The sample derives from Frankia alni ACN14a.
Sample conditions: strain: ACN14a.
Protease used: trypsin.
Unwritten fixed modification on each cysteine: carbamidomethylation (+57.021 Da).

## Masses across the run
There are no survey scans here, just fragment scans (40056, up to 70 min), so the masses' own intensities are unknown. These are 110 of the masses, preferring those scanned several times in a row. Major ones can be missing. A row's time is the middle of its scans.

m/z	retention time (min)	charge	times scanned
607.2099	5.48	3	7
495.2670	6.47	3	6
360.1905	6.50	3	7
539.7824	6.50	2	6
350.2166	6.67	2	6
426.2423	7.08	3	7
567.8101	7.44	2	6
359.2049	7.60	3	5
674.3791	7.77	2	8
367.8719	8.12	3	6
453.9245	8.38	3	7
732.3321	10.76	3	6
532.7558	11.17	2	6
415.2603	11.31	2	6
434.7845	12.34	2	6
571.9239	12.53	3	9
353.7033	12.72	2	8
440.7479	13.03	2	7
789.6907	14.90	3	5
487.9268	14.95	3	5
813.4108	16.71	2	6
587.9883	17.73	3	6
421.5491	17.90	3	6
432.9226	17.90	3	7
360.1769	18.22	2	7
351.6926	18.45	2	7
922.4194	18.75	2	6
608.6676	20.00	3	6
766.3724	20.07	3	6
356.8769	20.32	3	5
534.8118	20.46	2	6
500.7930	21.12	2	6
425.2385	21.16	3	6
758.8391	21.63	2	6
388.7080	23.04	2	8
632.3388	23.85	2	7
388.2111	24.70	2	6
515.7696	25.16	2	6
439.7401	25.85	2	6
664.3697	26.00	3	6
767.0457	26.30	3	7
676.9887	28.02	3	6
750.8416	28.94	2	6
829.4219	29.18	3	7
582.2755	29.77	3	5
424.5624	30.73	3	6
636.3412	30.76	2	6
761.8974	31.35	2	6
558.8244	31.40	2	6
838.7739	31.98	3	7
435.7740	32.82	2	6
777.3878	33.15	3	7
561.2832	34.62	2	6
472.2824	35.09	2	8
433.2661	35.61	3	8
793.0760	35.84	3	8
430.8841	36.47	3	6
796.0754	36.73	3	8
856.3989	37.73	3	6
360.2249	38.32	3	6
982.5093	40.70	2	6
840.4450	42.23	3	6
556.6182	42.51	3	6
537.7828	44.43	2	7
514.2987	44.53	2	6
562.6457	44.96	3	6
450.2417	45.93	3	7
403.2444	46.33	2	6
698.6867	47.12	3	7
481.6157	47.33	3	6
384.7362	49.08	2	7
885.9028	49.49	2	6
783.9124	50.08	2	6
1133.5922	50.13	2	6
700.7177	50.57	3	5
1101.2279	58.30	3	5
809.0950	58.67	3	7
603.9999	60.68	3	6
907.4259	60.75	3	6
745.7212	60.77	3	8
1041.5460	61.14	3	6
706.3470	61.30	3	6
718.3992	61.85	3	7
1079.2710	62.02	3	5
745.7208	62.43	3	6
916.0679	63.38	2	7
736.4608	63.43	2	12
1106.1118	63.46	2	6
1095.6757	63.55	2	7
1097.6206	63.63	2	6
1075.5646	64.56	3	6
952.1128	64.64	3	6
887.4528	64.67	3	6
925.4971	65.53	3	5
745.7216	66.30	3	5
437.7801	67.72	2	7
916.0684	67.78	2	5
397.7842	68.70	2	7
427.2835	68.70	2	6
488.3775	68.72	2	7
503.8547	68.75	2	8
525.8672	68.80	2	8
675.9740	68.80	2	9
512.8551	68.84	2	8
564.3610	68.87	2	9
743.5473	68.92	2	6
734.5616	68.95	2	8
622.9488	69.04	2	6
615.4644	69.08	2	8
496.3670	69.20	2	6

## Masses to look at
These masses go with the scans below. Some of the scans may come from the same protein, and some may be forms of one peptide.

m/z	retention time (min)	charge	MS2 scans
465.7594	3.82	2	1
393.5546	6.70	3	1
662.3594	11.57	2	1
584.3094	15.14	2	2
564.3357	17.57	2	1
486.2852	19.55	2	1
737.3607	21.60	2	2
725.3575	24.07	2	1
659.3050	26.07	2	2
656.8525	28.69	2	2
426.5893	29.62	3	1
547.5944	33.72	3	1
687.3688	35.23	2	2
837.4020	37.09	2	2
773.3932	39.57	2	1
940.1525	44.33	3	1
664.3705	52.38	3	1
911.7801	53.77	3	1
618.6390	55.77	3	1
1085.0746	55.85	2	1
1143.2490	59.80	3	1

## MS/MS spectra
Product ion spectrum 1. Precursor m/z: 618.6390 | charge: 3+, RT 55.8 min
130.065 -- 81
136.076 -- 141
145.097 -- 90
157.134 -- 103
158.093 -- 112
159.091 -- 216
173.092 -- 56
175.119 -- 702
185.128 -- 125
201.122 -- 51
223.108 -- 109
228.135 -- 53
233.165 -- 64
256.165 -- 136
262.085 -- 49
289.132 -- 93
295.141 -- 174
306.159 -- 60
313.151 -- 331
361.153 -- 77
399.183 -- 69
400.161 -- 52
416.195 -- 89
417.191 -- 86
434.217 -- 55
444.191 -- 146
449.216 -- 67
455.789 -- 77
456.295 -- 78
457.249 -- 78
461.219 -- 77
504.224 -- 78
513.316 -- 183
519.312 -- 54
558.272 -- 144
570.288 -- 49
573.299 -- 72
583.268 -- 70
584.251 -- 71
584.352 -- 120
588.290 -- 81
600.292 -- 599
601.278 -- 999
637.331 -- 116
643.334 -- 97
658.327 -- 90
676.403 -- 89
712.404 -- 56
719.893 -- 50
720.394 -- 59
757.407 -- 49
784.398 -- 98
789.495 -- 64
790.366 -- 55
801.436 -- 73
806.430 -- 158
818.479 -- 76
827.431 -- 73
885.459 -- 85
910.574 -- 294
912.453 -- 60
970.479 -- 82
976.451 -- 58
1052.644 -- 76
Peak assignments: 519.31 y5 | 806.43 y8 | 262.09 b2 | 361.15 b3 | 573.30 b5
Best match: TCVIVDDMIDTAGTITK selected as M+1
Reliability: toss-up

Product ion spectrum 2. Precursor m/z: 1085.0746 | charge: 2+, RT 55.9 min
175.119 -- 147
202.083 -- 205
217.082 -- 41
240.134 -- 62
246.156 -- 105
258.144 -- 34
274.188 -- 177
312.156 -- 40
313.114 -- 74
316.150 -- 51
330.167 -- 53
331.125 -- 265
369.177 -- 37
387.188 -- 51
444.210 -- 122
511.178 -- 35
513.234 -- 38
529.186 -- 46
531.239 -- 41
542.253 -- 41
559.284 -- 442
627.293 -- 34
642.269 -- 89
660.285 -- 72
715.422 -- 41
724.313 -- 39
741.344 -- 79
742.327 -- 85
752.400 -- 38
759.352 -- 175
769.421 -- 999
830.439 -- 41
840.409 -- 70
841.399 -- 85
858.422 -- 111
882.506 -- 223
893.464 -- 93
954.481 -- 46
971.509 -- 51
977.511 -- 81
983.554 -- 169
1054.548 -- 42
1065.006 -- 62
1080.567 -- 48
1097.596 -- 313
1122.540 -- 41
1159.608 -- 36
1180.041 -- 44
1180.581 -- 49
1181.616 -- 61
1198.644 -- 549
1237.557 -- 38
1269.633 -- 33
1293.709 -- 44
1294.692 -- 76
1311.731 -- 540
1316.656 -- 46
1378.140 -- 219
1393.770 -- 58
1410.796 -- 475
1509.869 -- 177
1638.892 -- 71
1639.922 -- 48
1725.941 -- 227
Peak assignments: 175.12 y1 | 246.16 y2 | 559.28 y5 | 769.42 y7 | 882.51 y8 | 983.55 y9 | 1097.60 y10 | 1198.64 y11 | 1311.73 y12 | 1410.80 y13 | 1509.87 y14 | 1725.94 y16 | 202.08 b2 | 331.13 b3 | 444.21 b4 | 531.24 b5 | 660.29 b6 | 759.35 b7 | 858.42 b8 | 971.51 b9 | 542.25 y5-NH3 | 752.40 y7-NH3 | 1080.57 y10-NH3 | 1181.62 y11-NH3 | 1293.71 y12-H2O | 1294.69 y12-NH3 | 1393.77 y13-NH3 | 313.11 b3-H2O | 513.23 b5-H2O | 642.27 b6-H2O | 741.34 b7-H2O | 742.33 b7-NH3 | 840.41 b8-H2O | 841.40 b8-NH3 | 954.48 b9-NH3 | 1054.55 b10-H2O | 1269.63 b12-H2O | 217.08 internal SE | 312.16 internal SEI-H2O | 316.15 internal SEV | 330.17 internal SEI
Best match: NSEISEVVLTNTLPLPSEAR
Reliability: near certain

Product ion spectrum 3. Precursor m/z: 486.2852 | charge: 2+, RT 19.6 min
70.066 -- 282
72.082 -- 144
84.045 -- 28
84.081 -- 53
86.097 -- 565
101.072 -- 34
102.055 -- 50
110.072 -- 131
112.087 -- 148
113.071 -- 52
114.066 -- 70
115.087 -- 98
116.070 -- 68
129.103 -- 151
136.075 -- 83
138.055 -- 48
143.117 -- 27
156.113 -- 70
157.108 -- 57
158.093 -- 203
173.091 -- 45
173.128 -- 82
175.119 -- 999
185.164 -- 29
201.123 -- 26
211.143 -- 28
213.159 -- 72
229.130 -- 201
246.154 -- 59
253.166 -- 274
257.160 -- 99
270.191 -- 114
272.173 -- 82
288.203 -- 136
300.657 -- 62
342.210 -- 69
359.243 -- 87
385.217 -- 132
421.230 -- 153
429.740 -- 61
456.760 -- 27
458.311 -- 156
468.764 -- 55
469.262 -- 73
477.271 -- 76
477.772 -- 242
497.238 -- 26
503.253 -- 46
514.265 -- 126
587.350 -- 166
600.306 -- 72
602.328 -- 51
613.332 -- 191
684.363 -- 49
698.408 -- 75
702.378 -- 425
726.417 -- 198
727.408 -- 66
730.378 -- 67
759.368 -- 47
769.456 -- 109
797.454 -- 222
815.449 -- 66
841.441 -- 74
Peak assignments: 175.12 y1 | 246.15 y2 | 359.24 y3 | 458.31 y4 | 587.35 y5 | 702.38 y6 | 429.74 y7 2+ | 270.19 b2 | 385.22 b3 | 514.27 b4 | 613.33 b5 | 726.42 b6 | 797.45 b7 | 157.11 y1-H2O | 158.09 y1-NH3 | 229.13 y2-NH3 | 342.21 y3-NH3 | 684.36 y6-H2O | 841.44 y7-NH3 | 421.23 y7-NH3 2+ | 253.17 b2-NH3 | 497.24 b4-NH3 | 769.46 a7 | 477.27 precursor-H2O 2+ | 477.77 precursor-NH3 2+ | 185.16 internal VL-CO | 213.16 internal VL | 72.08 imm V | 84.05 imm E-H2O | 86.10 imm L/I | 102.06 imm E | 112.09 imm R-NH3
Best match: LRDEVLAR
Reliability: near certain

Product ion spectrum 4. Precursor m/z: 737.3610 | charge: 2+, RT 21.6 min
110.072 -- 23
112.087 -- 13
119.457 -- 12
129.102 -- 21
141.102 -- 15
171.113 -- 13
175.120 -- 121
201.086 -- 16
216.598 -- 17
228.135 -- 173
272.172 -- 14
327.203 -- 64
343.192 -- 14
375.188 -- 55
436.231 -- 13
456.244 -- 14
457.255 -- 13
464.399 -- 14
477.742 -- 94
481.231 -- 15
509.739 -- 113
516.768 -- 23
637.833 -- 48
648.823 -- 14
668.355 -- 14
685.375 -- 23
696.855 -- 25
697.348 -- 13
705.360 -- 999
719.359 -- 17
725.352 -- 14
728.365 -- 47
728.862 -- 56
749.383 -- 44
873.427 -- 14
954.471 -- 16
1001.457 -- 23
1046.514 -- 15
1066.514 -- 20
Peak assignments: 175.12 y1 | 749.38 y6 | 375.19 y6 2+ | 481.23 y8 2+ | 509.74 y9 2+ | 228.14 b2 | 327.20 b3 | 456.24 b4 | 725.35 b7 | 685.38 y6-CH4SO | 343.19 y6-CH4SO 2+ | 1001.46 y9-NH3 | 477.74 y9-CH4SO 2+ | 705.36 precursor-CH4SO 2+ | 728.37 precursor-H2O 2+ | 112.09 imm R-NH3 | 728.86 precursor-H2O 2+ isotope
Best match: LNVEGPDEAAM(ox)RR
Reliability: near certain

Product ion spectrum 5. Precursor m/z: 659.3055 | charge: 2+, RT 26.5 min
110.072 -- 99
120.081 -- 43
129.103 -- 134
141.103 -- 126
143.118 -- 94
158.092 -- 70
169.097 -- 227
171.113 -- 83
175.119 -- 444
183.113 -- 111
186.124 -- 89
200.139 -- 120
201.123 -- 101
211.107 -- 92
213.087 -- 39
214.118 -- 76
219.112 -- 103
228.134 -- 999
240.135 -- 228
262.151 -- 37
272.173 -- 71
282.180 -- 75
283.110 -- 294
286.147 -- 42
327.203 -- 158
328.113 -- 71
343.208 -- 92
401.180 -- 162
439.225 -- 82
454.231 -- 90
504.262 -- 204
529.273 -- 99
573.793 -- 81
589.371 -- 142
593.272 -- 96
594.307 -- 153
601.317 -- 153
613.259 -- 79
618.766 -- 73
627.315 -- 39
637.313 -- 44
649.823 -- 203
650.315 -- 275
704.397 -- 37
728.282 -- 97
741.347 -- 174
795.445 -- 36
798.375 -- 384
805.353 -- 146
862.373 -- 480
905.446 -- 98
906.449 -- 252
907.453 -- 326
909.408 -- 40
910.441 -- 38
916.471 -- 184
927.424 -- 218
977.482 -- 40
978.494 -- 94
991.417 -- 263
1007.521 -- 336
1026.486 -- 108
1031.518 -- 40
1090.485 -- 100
Against scan 4, the neutral mass is about 156.11 Da lighter. The peaks in common include scan 4's b2, b3 and y1. Moved by the same mass: scan 4's y6 to 593.27 (y5 here).
Peak assignments: 175.12 y1 | 593.27 y5 | 805.35 y7 | 862.37 y8 | 991.42 y9 | 1090.49 y10 | 228.13 b2 | 327.20 b3 | 158.09 y1-NH3 | 529.27 y5-CH4SO | 798.38 y8-CH4SO | 927.42 y9-CH4SO | 1026.49 y10-CH4SO | 211.11 b2-NH3 | 200.14 a2
Best match: LNVEGPDEAAM(ox)R
Reliability: very likely

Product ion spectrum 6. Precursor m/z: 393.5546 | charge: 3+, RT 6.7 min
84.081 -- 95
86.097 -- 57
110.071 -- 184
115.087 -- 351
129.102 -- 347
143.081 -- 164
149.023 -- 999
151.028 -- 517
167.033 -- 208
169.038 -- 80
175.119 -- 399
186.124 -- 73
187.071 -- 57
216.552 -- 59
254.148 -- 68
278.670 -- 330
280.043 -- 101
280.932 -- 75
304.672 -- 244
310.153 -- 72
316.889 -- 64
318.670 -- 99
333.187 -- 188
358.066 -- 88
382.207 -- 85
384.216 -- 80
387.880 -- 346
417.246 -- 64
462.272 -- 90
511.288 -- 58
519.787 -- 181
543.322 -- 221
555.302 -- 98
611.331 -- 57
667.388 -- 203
Peak assignments: 175.12 y1 | 333.19 y3 | 543.32 y5 | 254.15 b4 2+ | 318.67 b5 2+ | 310.15 b5-NH3 2+ | 387.88 precursor-NH3 3+ | 86.10 imm L/I | 110.07 imm H
Best match: HRGREPISAR
Reliability: very likely

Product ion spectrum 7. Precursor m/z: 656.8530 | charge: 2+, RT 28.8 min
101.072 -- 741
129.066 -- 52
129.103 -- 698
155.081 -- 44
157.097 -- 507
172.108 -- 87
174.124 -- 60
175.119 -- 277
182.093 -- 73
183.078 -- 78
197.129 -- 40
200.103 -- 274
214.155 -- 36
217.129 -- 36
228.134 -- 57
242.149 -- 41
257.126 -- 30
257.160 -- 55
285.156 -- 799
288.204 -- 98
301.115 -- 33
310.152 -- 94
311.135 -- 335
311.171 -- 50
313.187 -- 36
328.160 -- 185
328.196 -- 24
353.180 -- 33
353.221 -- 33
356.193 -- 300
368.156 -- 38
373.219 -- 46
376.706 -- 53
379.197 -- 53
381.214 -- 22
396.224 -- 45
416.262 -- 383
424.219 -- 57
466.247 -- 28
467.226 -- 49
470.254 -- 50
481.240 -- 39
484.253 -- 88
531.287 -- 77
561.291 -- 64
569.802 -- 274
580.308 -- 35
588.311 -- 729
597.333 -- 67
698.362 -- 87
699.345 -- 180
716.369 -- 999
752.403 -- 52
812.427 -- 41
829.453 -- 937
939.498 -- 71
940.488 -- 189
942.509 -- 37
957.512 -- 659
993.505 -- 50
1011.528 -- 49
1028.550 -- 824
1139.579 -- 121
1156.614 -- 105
Peak assignments: 175.12 y1 | 288.20 y2 | 416.26 y3 | 531.29 y4 | 588.31 y5 | 716.37 y6 | 829.45 y7 | 957.51 y8 | 1028.55 y9 | 1156.61 y10 | 157.10 b2 | 285.16 b3 | 356.19 b4 | 484.25 b5 | 597.33 b6 | 698.36 y6-H2O | 699.35 y6-NH3 | 812.43 y7-NH3 | 939.50 y8-H2O | 940.49 y8-NH3 | 470.25 y8-H2O 2+ | 1011.53 y9-NH3 | 1139.58 y10-NH3 | 569.80 y10-H2O 2+ | 467.23 b5-NH3 | 580.31 b6-NH3 | 129.10 a2 | 257.16 a3 | 328.20 a4 | 172.11 internal QA-CO | 200.10 internal QA | 214.16 internal QI-CO | 228.13 internal VQ | 242.15 internal QI | 301.12 internal QGD | 313.19 internal AQI | 328.16 internal QAQ | 101.07 imm Q
Best match: GVQAQIQGDQLR
Reliability: near certain

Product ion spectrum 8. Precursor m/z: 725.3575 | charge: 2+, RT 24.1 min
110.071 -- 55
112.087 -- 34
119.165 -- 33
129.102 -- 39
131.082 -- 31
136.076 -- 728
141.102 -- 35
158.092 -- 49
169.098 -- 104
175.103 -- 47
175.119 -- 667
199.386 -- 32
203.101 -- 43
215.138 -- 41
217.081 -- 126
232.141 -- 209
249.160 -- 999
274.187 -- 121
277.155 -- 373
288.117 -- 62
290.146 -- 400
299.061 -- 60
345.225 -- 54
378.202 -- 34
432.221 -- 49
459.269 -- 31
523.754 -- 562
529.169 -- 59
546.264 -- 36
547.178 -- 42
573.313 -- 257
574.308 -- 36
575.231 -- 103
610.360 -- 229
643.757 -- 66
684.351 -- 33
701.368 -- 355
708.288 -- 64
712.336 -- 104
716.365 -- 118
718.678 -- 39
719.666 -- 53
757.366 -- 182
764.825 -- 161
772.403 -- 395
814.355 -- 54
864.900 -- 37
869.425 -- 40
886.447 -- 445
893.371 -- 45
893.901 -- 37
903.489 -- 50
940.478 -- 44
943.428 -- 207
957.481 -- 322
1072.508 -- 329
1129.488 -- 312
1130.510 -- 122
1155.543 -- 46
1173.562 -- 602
Peak assignments: 175.12 y1 | 274.19 y2 | 345.23 y3 | 459.27 y4 | 573.31 y5 | 701.37 y6 | 772.40 y7 | 886.45 y8 | 957.48 y9 | 1072.51 y10 | 1173.56 y11 | 277.16 b2 | 378.20 b3 | 158.09 y1-NH3 | 684.35 y6-NH3 | 869.43 y8-NH3 | 1155.54 y11-H2O | 249.16 a2 | 215.14 internal LT | 217.08 internal TD | 288.12 internal TDA | 112.09 imm R-NH3 | 136.08 imm Y
Best match: YLTDANAQNNAVR
Reliability: near certain

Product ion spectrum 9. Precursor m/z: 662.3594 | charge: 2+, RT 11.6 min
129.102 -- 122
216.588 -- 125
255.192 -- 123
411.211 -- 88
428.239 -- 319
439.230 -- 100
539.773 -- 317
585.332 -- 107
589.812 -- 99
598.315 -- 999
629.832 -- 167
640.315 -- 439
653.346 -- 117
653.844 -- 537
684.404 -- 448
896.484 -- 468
Peak assignments: 585.33 y5 | 684.40 y6 | 896.48 y8 | 428.24 b3 | 640.32 b5 | 539.77 b9 2+ | 129.10 y1-H2O | 411.21 b3-NH3 | 653.84 precursor-NH3 2+ | 439.23 internal VPNQ
Best match: RRDPDVPNQVK
Reliability: very likely

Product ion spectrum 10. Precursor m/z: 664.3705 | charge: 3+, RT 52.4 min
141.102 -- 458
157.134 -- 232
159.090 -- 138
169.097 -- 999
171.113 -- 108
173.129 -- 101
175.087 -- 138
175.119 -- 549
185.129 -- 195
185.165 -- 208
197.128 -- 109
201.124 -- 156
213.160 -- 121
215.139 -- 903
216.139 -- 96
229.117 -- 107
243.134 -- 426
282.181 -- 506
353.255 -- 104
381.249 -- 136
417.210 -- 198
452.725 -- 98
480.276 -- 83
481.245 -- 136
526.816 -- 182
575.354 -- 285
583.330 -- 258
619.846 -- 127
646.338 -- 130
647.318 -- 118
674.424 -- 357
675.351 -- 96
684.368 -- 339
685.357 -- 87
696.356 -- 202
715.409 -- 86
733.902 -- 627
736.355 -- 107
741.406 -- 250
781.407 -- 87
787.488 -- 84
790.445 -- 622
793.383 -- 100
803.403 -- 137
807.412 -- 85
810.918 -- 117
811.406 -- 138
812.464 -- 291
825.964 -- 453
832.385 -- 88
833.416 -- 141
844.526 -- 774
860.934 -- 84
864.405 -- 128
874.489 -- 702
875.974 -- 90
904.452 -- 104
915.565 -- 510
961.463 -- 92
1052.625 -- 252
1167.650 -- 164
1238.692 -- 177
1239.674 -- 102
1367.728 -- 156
Peak assignments: 175.12 y1 | 575.35 y5 | 674.42 y6 | 844.53 y8 | 915.57 y9 | 1052.63 y10 | 526.82 y10 2+ | 1167.65 y11 | 1238.69 y12 | 619.85 y12 2+ | 1367.73 y13 | 684.37 y13 2+ | 733.90 y14 2+ | 790.45 y15 2+ | 825.96 y16 2+ | 874.49 y17 2+ | 583.33 y17 3+ | 243.13 b2 | 215.14 a2 | 141.10 internal PA-CO | 157.13 internal AI-CO | 169.10 internal PA | 171.11 internal GI | 173.13 internal TV-CO | 185.13 internal AI | 185.17 internal IV-CO | 201.12 internal TV | 213.16 internal IV | 229.12 internal VE | 282.18 internal PAI | 381.25 internal PAIV
Best match: LEPAIVEADHAGIVSTVLR selected as M+1
Reliability: near certain

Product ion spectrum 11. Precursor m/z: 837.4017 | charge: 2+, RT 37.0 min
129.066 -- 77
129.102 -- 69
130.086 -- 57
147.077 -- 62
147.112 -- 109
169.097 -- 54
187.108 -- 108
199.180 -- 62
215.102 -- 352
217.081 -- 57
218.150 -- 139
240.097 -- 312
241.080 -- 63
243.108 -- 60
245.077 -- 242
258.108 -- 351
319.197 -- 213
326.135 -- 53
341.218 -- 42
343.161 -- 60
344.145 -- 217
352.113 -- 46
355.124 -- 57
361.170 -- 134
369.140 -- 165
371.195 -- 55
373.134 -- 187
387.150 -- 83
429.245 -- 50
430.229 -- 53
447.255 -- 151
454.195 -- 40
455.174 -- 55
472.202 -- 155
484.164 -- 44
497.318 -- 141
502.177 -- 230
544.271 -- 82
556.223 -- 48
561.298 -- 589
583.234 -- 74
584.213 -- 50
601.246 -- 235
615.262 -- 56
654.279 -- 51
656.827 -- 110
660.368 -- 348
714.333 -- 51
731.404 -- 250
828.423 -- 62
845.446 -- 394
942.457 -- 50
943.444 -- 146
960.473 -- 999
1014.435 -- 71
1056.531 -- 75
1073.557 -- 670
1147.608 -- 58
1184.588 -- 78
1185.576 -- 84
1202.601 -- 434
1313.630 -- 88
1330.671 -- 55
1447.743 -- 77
Peak assignments: 147.11 y1 | 218.15 y2 | 319.20 y3 | 447.26 y4 | 561.30 y5 | 660.37 y6 | 731.40 y7 | 845.45 y8 | 960.47 y9 | 1073.56 y10 | 1202.60 y11 | 215.10 b2 | 344.15 b3 | 472.20 b4 | 601.25 b5 | 714.33 b6 | 1014.44 b9 | 129.10 y1-H2O | 130.09 y1-NH3 | 429.25 y4-H2O | 430.23 y4-NH3 | 544.27 y5-NH3 | 828.42 y8-NH3 | 942.46 y9-H2O | 943.44 y9-NH3 | 1056.53 y10-NH3 | 1184.59 y11-H2O | 1185.58 y11-NH3 | 1313.63 y12-NH3 | 656.83 y12-H2O 2+ | 326.14 b3-H2O | 454.20 b4-H2O | 455.17 b4-NH3 | 583.23 b5-H2O | 187.11 a2 | 217.08 internal DE-CO | 240.10 internal EQ-H2O | 243.11 internal NQ | 245.08 internal DE | 258.11 internal EQ | 343.16 internal IDN | 355.12 internal DEQ-H2O | 369.14 internal EQE-H2O | 371.20 internal QEI | 373.13 internal DEQ | 387.15 internal EQE | 502.18 internal DEQE
Best match: VDEQEIDNAVNQTAK
Reliability: near certain

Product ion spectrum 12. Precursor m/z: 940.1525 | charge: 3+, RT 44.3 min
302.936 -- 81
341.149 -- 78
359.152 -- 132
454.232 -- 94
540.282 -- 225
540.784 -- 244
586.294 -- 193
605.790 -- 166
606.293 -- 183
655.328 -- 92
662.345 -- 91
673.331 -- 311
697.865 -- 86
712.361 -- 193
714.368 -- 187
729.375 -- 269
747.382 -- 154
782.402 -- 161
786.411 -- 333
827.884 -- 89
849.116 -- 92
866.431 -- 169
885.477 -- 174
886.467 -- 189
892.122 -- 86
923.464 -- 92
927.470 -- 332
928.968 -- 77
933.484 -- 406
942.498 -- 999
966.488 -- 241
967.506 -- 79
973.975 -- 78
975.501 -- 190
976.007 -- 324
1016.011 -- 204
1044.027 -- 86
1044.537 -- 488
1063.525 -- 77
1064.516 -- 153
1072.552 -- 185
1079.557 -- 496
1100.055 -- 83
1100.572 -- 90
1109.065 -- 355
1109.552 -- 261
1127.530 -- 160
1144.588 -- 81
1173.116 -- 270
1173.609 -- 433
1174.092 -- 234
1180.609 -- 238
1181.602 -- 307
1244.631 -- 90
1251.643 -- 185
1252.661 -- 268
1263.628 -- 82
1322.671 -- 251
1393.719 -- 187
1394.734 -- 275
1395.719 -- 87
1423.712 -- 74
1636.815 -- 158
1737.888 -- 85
Peak assignments: 586.29 y6 | 673.33 y7 | 786.41 y8 | 885.48 y9 | 942.50 y10 | 1079.56 y11 | 540.28 y11 2+ | 1180.61 y12 | 1251.64 y13 | 1322.67 y14 | 1393.72 y15 | 975.50 y21 2+ | 1044.03 y22 2+ | 359.15 b4 | 729.38 b7 | 866.43 b8 | 923.46 b9 | 605.79 b12 2+ | 655.33 b13 2+ | 747.38 b15 2+ | 1263.63 b27 2+ | 966.49 y21-H2O 2+ | 1100.06 y23-NH3 2+ | 341.15 b4-H2O | 454.23 b5-H2O | 712.36 b7-NH3 | 928.97 b19-NH3 2+ | 933.48 precursor-NH3 3+ | 540.78 y11 2+ isotope | 606.29 b12 2+ isotope | 976.01 y21 2+ isotope | 1044.54 y22 2+ isotope | 1181.60 y12 isotope | 1394.73 y15 isotope
Best match: AAESLKEHGATDVIAAATHGVLSGPAADR selected as M+3
Reliability: near certain

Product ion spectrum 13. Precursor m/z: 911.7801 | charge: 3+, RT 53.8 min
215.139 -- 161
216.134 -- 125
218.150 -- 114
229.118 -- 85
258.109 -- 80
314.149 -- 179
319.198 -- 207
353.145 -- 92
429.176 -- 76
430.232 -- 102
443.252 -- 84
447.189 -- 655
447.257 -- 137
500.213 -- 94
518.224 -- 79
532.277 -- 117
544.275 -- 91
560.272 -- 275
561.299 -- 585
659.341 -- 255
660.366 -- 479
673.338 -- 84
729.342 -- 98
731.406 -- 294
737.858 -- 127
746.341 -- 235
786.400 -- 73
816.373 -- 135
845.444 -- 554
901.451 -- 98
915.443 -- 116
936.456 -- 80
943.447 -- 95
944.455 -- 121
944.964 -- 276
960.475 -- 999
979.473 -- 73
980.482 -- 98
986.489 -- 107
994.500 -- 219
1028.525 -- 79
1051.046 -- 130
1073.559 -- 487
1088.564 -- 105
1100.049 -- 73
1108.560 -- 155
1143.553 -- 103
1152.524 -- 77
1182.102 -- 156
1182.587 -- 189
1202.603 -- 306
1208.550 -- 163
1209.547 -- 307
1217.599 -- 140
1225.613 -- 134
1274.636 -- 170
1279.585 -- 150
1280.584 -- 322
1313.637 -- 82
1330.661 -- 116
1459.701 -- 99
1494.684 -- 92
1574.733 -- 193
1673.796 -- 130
Against scan 11, this peptide measures about 1059.53 Da heavier. The peaks in common include scan 11's y4, y5, y6, y7, y8, y9, y10 and y11. Moved by the same mass: that scan's b2 to 1274.64 (b12 here).
Peak assignments: 218.15 y2 | 319.20 y3 | 447.26 y4 | 561.30 y5 | 660.37 y6 | 731.41 y7 | 845.44 y8 | 960.48 y9 | 1073.56 y10 | 1202.60 y11 | 1330.66 y12 | 1459.70 y13 | 1574.73 y14 | 1673.80 y15 | 901.45 y16 2+ | 944.96 y17 2+ | 994.50 y18 2+ | 1051.05 y19 2+ | 1108.56 y20 2+ | 1182.10 y21 2+ | 1225.61 y22 2+ | 518.22 b5 | 746.34 b7 | 1274.64 b12 | 430.23 y4-NH3 | 544.28 y5-NH3 | 943.45 y9-NH3 | 1313.64 y12-NH3 | 936.46 y17-NH3 2+ | 1100.05 y20-NH3 2+ | 353.15 b4-H2O | 500.21 b5-H2O | 216.13 internal SK | 229.12 internal DI | 258.11 internal EQ | 447.19 internal DPSF | 560.27 internal PSFDI | 659.34 internal PSFDIV
Best match: ADPSFDIVSKVDEQEIDNAVNQTAK
Reliability: near certain

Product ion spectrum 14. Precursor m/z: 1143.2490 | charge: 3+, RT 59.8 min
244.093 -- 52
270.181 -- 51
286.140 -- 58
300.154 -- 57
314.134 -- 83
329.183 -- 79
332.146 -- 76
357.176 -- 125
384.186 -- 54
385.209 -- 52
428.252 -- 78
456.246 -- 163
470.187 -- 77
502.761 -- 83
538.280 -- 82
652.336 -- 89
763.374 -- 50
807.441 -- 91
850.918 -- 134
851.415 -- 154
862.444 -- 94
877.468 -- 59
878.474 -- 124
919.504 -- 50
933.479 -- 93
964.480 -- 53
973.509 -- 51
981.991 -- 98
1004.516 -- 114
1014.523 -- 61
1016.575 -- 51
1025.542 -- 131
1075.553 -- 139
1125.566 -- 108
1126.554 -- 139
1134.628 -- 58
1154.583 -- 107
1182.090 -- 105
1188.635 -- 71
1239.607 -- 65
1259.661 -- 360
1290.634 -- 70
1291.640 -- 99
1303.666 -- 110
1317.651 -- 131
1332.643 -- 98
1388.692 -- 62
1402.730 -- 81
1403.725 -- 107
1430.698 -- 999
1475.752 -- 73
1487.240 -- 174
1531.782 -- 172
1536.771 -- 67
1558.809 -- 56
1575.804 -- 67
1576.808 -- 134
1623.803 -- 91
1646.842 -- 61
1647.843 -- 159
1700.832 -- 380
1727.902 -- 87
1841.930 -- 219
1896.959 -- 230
Peak assignments: 807.44 y7 | 878.47 y8 | 1025.54 y9 | 1154.58 y10 | 1317.65 y11 | 1388.69 y12 | 1700.83 y15 | 850.92 y15 2+ | 1896.96 y17 | 763.37 b8 | 862.44 b9 | 933.48 b10 | 1004.52 b11 | 502.76 b11 2+ | 1075.55 b12 | 538.28 b12 2+ | 1188.64 b13 | 1303.67 b14 | 652.34 b14 2+ | 1402.73 b15 | 1531.78 b16 | 1727.90 b18 | 1239.61 y23-NH3 2+ | 300.15 internal AEV | 384.19 internal PTNA | 385.21 internal LAAE | 851.42 y15 2+ isotope
Best match: SHPGLAAEVAAALDVEPVPTNAYEFASGEIFVR
Reliability: near certain
Probably co-isolated: LLLANLATALFEHGGITTTEAK [z=2] - 877.47 y9 | 1014.52 y10 | 1290.63 y12 | 1403.73 y13 | 1575.80 y15 | 1646.84 y16

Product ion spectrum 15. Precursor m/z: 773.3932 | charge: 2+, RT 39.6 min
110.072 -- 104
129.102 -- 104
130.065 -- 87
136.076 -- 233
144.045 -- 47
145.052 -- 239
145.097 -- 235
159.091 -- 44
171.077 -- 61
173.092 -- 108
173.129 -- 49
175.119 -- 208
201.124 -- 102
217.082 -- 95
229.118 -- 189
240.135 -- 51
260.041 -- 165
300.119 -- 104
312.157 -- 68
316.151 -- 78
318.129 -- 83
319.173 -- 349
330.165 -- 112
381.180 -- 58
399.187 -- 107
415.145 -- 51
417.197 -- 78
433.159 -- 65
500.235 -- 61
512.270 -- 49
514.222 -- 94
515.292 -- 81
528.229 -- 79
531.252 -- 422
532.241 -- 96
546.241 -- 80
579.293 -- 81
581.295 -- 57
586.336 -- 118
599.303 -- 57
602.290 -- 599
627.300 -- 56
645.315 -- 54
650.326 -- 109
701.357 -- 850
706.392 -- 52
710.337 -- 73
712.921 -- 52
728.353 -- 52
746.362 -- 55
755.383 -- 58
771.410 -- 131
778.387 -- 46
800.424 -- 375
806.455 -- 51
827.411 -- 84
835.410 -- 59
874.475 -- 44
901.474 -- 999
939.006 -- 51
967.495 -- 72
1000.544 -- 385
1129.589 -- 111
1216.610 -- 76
Peak assignments: 175.12 y1 | 319.17 y3 | 531.25 y5 | 602.29 y6 | 701.36 y7 | 800.42 y8 | 901.47 y9 | 1000.54 y10 | 1129.59 y11 | 1216.61 y12 | 229.12 b2 | 330.17 b3 | 417.20 b4 | 546.24 b5 | 645.32 b6 | 746.36 b7 | 514.22 y5-NH3 | 650.33 y13-H2O 2+ | 312.16 b3-H2O | 399.19 b4-H2O | 528.23 b5-H2O | 627.30 b6-H2O | 728.35 b7-H2O | 827.41 b8-H2O | 201.12 a2 | 217.08 internal DT | 300.12 internal PDS | 316.15 internal SEV | 318.13 internal TSE | 433.16 internal DTSE
Best match: LDTSEVTVVAPDSGR
Reliability: near certain

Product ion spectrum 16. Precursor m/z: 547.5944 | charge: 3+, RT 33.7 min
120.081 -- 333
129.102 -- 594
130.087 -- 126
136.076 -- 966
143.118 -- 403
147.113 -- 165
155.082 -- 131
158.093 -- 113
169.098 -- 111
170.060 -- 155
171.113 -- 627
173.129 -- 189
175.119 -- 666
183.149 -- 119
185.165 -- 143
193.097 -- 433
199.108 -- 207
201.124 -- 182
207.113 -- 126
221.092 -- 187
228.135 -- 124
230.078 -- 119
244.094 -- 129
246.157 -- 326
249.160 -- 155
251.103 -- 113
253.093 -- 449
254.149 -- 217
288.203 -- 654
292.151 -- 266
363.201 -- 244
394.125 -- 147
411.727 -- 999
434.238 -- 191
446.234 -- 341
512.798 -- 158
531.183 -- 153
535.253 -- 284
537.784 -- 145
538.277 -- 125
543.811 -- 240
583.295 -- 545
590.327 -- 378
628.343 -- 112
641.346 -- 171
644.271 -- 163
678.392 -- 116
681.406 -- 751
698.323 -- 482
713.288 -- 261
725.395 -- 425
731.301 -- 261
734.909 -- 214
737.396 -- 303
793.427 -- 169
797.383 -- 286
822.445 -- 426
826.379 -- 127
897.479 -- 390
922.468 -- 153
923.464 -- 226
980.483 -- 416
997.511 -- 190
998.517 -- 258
Peak assignments: 175.12 y1 | 246.16 y2 | 446.23 y4 | 583.30 y5 | 292.15 y5 2+ | 698.32 y6 | 797.38 y7 | 997.51 y9 | 253.09 b2 | 531.18 b4 | 644.27 b5 | 731.30 b6 | 158.09 y1-NH3 | 980.48 y9-NH3 | 713.29 b6-H2O | 826.38 b7-H2O | 394.13 internal DYD | 136.08 imm Y
Best match: HDYDLSIVDHAEAR
Reliability: near certain
Probably co-isolated: IGGEFGVTTGR [z=2] - 171.11 b2 | 228.14 b3 | 434.24 y4 | 590.33 y6 | 737.40 y7 | 923.46 y9

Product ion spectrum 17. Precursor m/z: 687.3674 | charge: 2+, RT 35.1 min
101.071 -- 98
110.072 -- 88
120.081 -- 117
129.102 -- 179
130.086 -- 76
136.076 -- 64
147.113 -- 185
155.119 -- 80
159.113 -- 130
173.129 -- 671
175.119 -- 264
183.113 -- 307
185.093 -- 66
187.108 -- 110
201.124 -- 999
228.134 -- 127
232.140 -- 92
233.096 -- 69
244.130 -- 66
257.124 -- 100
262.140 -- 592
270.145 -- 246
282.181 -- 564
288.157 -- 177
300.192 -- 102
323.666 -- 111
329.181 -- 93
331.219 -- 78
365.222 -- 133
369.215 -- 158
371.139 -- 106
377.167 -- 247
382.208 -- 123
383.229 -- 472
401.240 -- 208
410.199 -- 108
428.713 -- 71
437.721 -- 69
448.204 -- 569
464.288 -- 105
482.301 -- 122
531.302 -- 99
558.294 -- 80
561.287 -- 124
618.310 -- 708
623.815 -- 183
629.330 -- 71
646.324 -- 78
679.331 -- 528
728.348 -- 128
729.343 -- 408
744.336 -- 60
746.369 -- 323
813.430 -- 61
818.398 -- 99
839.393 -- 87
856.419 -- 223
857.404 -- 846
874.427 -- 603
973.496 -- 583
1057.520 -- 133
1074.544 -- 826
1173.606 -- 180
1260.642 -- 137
Peak assignments: 147.11 y1 | 262.14 y2 | 377.17 y3 | 448.20 y4 | 561.29 y5 | 618.31 y6 | 746.37 y7 | 874.43 y8 | 437.72 y8 2+ | 973.50 y9 | 1074.54 y10 | 1173.61 y11 | 1260.64 y12 | 201.12 b2 | 300.19 b3 | 401.24 b4 | 129.10 y1-H2O | 130.09 y1-NH3 | 244.13 y2-H2O | 729.34 y7-NH3 | 856.42 y8-H2O | 857.40 y8-NH3 | 428.71 y8-H2O 2+ | 1057.52 y10-NH3 | 183.11 b2-H2O | 282.18 b3-H2O | 383.23 b4-H2O | 482.30 b5-H2O | 173.13 a2 | 159.11 internal SV-CO | 187.11 internal SV | 228.13 internal VQ | 257.12 internal QQ | 270.15 internal SVT-H2O | 288.16 internal SVT | 329.18 internal TVQ | 101.07 imm Q
Best match: LSVTVQQGIADDK
Reliability: near certain

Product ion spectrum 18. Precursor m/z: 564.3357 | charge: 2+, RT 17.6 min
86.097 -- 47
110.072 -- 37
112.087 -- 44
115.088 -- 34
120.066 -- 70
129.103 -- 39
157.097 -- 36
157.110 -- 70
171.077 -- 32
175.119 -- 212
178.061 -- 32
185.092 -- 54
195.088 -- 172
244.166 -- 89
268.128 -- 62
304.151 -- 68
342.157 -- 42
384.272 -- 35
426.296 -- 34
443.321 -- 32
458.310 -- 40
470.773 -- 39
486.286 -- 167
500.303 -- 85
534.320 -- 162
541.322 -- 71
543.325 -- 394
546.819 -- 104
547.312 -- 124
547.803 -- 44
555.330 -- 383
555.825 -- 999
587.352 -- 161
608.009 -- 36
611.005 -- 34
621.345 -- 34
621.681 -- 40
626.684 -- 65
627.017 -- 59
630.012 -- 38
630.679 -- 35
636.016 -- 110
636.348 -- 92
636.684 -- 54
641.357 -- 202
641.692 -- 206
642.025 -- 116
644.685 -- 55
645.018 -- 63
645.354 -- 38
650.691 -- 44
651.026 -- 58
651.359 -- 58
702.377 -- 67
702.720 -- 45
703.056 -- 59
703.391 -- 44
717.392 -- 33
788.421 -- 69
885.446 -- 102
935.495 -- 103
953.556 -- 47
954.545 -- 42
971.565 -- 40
Relative to scan 3, the neutral mass is about 156.10 Da heavier. Recurring here: that scan's y1, y4, y5 and y6. Moved by the same mass: scan 3's b2 to 426.30 (b3 here), b3 to 541.32 (b4 here), b7 to 953.56 (b8 here).
Peak assignments: 175.12 y1 | 458.31 y4 | 587.35 y5 | 702.38 y6 | 971.57 y8 | 486.29 y8 2+ | 426.30 b3 | 541.32 b4 | 953.56 b8 | 157.11 y1-H2O | 954.55 y8-NH3 | 555.33 precursor-H2O 2+ | 555.83 precursor-NH3 2+ | 86.10 imm L/I | 112.09 imm R-NH3
Best match: RLRDEVLAR
Reliability: near certain

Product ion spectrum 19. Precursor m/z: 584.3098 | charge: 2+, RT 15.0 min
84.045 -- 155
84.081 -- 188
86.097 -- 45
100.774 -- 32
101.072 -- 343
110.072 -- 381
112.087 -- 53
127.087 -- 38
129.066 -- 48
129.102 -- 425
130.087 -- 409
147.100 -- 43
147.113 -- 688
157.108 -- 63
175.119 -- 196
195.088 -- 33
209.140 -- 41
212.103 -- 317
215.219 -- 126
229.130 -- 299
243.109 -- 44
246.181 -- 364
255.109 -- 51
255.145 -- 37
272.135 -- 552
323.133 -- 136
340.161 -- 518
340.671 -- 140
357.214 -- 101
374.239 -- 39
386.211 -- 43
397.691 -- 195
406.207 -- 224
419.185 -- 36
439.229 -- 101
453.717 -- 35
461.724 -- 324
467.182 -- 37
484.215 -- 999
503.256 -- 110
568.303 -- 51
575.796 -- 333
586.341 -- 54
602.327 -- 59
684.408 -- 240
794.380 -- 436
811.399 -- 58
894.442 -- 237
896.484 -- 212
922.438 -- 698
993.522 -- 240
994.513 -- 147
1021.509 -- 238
Compared with scan 9, the neutral mass is about 156.10 Da lighter. Recurring here: scan 9's y6 and y8. Shifted by that mass, divided by the ion's charge: scan 9's b3 to 272.14 (b2 here), b5 to 484.22 (b4 here), b9 2+ to 461.72 (b8 2+ here).
Peak assignments: 147.11 y1 | 246.18 y2 | 374.24 y3 | 684.41 y6 | 896.48 y8 | 272.14 b2 | 484.22 b4 | 340.67 b6 2+ | 794.38 b7 | 397.69 b7 2+ | 922.44 b8 | 461.72 b8 2+ | 1021.51 b9 | 129.10 y1-H2O | 130.09 y1-NH3 | 357.21 y3-NH3 | 255.11 b2-NH3 | 894.44 a8 | 575.80 precursor-NH3 2+ | 212.10 internal PN | 243.11 internal NQ | 340.16 internal PNQ | 439.23 internal VPNQ | 84.05 imm Q-NH3 | 84.08 imm K-NH3 | 101.07 imm Q | 112.09 imm R-NH3
Best match: RDPDVPNQVK
Reliability: near certain

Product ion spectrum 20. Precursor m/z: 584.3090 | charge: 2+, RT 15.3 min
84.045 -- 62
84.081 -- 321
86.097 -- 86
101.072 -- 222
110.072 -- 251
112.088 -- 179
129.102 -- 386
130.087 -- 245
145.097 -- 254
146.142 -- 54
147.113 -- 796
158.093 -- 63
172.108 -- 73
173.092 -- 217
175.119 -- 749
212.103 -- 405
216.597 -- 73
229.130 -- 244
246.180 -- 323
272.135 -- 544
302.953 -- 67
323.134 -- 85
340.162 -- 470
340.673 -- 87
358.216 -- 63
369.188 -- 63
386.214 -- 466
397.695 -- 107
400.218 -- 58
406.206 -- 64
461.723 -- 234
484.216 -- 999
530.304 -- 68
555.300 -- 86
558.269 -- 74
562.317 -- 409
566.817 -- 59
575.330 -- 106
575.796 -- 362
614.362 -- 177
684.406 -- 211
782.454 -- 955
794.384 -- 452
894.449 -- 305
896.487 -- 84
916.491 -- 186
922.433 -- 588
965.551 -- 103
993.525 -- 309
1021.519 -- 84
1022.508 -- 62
Same precursor as scan 19 and at about the same time. The peaks in common include scan 19's b7 2+, b8, b8 2+, b9, y1, y2, y6 and y8.
Peak assignments: 147.11 y1 | 246.18 y2 | 684.41 y6 | 400.22 y7 2+ | 896.49 y8 | 272.14 b2 | 369.19 b3 | 484.22 b4 | 340.67 b6 2+ | 794.38 b7 | 397.70 b7 2+ | 922.43 b8 | 461.72 b8 2+ | 1021.52 b9 | 129.10 y1-H2O | 130.09 y1-NH3 | 894.45 a8 | 575.80 precursor-NH3 2+ | 212.10 internal PN | 340.16 internal PNQ | 84.05 imm Q-NH3 | 84.08 imm K-NH3 | 101.07 imm Q | 112.09 imm R-NH3
Best match: RDPDVPNQVK
Reliability: near certain

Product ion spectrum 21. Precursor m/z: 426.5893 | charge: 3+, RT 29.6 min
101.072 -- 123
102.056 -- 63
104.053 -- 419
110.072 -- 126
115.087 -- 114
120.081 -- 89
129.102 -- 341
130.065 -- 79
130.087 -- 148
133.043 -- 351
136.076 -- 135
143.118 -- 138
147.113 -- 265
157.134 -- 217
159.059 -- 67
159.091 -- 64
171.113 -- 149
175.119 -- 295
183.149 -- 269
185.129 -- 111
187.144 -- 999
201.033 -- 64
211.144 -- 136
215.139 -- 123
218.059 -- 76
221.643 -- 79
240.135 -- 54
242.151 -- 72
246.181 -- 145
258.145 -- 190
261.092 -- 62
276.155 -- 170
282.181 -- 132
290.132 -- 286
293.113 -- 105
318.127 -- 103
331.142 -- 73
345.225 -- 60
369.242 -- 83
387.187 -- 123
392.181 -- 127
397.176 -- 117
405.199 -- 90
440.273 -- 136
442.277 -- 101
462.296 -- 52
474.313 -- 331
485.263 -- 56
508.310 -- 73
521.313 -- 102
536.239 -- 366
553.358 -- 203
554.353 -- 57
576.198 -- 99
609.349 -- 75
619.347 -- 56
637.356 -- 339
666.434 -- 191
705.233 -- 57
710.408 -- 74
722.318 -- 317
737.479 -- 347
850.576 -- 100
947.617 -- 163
Peak assignments: 175.12 y1 | 440.27 y3 | 553.36 y4 | 737.48 y6 | 369.24 y6 2+ | 947.62 y8 | 474.31 y8 2+ | 171.11 b2 | 331.14 b3 | 143.12 a2 | 282.18 internal PLA | 110.07 imm H | 133.04 imm C(cam)
Best match: LGCPLAIIHKR
Reliability: near certain

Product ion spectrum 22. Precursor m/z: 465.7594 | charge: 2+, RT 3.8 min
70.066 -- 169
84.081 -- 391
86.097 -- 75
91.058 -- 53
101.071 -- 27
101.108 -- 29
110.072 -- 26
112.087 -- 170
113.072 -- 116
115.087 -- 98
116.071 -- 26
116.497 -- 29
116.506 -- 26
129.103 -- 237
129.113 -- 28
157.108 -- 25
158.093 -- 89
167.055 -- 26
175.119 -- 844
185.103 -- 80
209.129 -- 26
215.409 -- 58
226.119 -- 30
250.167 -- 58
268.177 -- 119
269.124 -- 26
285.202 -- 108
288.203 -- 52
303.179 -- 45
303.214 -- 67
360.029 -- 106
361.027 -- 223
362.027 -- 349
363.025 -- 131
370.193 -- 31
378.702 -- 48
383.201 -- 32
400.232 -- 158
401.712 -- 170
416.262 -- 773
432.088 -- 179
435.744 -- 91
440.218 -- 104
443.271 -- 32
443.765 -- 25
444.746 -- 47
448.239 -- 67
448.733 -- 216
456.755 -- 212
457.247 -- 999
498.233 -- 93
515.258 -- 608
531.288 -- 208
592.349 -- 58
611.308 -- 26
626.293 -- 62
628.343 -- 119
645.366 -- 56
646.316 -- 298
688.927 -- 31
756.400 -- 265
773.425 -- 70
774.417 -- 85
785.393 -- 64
Peak assignments: 175.12 y1 | 303.18 y2 | 416.26 y3 | 531.29 y4 | 646.32 y5 | 401.71 y6 2+ | 285.20 b2 | 400.23 b3 | 515.26 b4 | 628.34 b5 | 756.40 b6 | 378.70 b6 2+ | 157.11 y1-H2O | 158.09 y1-NH3 | 785.39 y6-NH3 | 268.18 b2-NH3 | 383.20 b3-NH3 | 498.23 b4-NH3 | 370.19 b6-NH3 2+ | 101.11 a1 | 456.76 precursor-H2O 2+ | 457.25 precursor-NH3 2+ | 84.08 imm K-NH3 | 86.10 imm L/I | 101.07 imm Q | 112.09 imm R-NH3 | 129.11 imm R
Best match: KRDDLQR
Reliability: near certain

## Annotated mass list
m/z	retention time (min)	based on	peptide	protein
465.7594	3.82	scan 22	KRDDLQR	FRAAL1054
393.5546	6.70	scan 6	HRGREPISAR	prs
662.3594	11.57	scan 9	RRDPDVPNQVK	prs
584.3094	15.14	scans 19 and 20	RDPDVPNQVK	prs
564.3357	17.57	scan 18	RLRDEVLAR	manB
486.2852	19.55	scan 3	LRDEVLAR	manB
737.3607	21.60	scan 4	LNVEGPDEAAM(ox)RR	manB
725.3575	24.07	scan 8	YLTDANAQNNAVR	ABC peptide transporter membrane component (Q0RGA8)
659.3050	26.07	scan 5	LNVEGPDEAAM(ox)R	manB
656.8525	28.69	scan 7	GVQAQIQGDQLR	FRAAL1054
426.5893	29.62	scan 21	LGCPLAIIHKR	prs
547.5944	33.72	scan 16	HDYDLSIVDHAEAR	ABC peptide transporter membrane component (Q0RGA8)
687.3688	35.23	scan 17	LSVTVQQGIADDK	FRAAL1054
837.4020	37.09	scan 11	VDEQEIDNAVNQTAK	FRAAL1054
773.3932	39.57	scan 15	LDTSEVTVVAPDSGR	prs
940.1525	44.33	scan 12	AAESLKEHGATDVIAAATHGVLSGPAADR selected as M+3	prs
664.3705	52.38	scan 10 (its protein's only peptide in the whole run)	LEPAIVEADHAGIVSTVLR selected as M+1	Lipoprotein (Q0RR64) (rests on one peptide)
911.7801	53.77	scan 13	ADPSFDIVSKVDEQEIDNAVNQTAK	FRAAL1054
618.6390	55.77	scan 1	TCVIVDDMIDTAGTITK selected as M+1 (uncertain)	prs, if the peptide is right
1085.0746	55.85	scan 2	NSEISEVVLTNTLPLPSEAR	prs
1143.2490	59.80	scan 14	SHPGLAAEVAAALDVEPVPTNAYEFASGEIFVR	prs

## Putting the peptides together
- Scans 2, 6, 9, 12, 14, 15, 19, 20 and 21: 8 peptides of Ribose-phosphate pyrophosphokinase (prs, Q0RCC1). These scans cover residues 18-50, 108-117, 166-180, 191-211, 240-268 and 271-290 of its 324 residues. Scan 1 may belong here too.
- Scans 3, 4, 5 and 18: 4 peptides of Phosphohexose mutases (manB, Q0RR89). These scans cover residues 425-445 of its 452 residues.
- Scans 7, 11, 13, 17 and 22: 5 peptides of Nucleotide-binding protein FRAAL1054 (FRAAL1054, Q0RRU6). These scans cover residues 2-26, 93-105, 120-131 and 136-142 of its 162 residues.
- Scans 8 and 16: 2 peptides of ABC peptide transporter membrane component (FRAAL4839, Q0RGA8). These scans cover residues 232-244 and 403-416 of its 506 residues.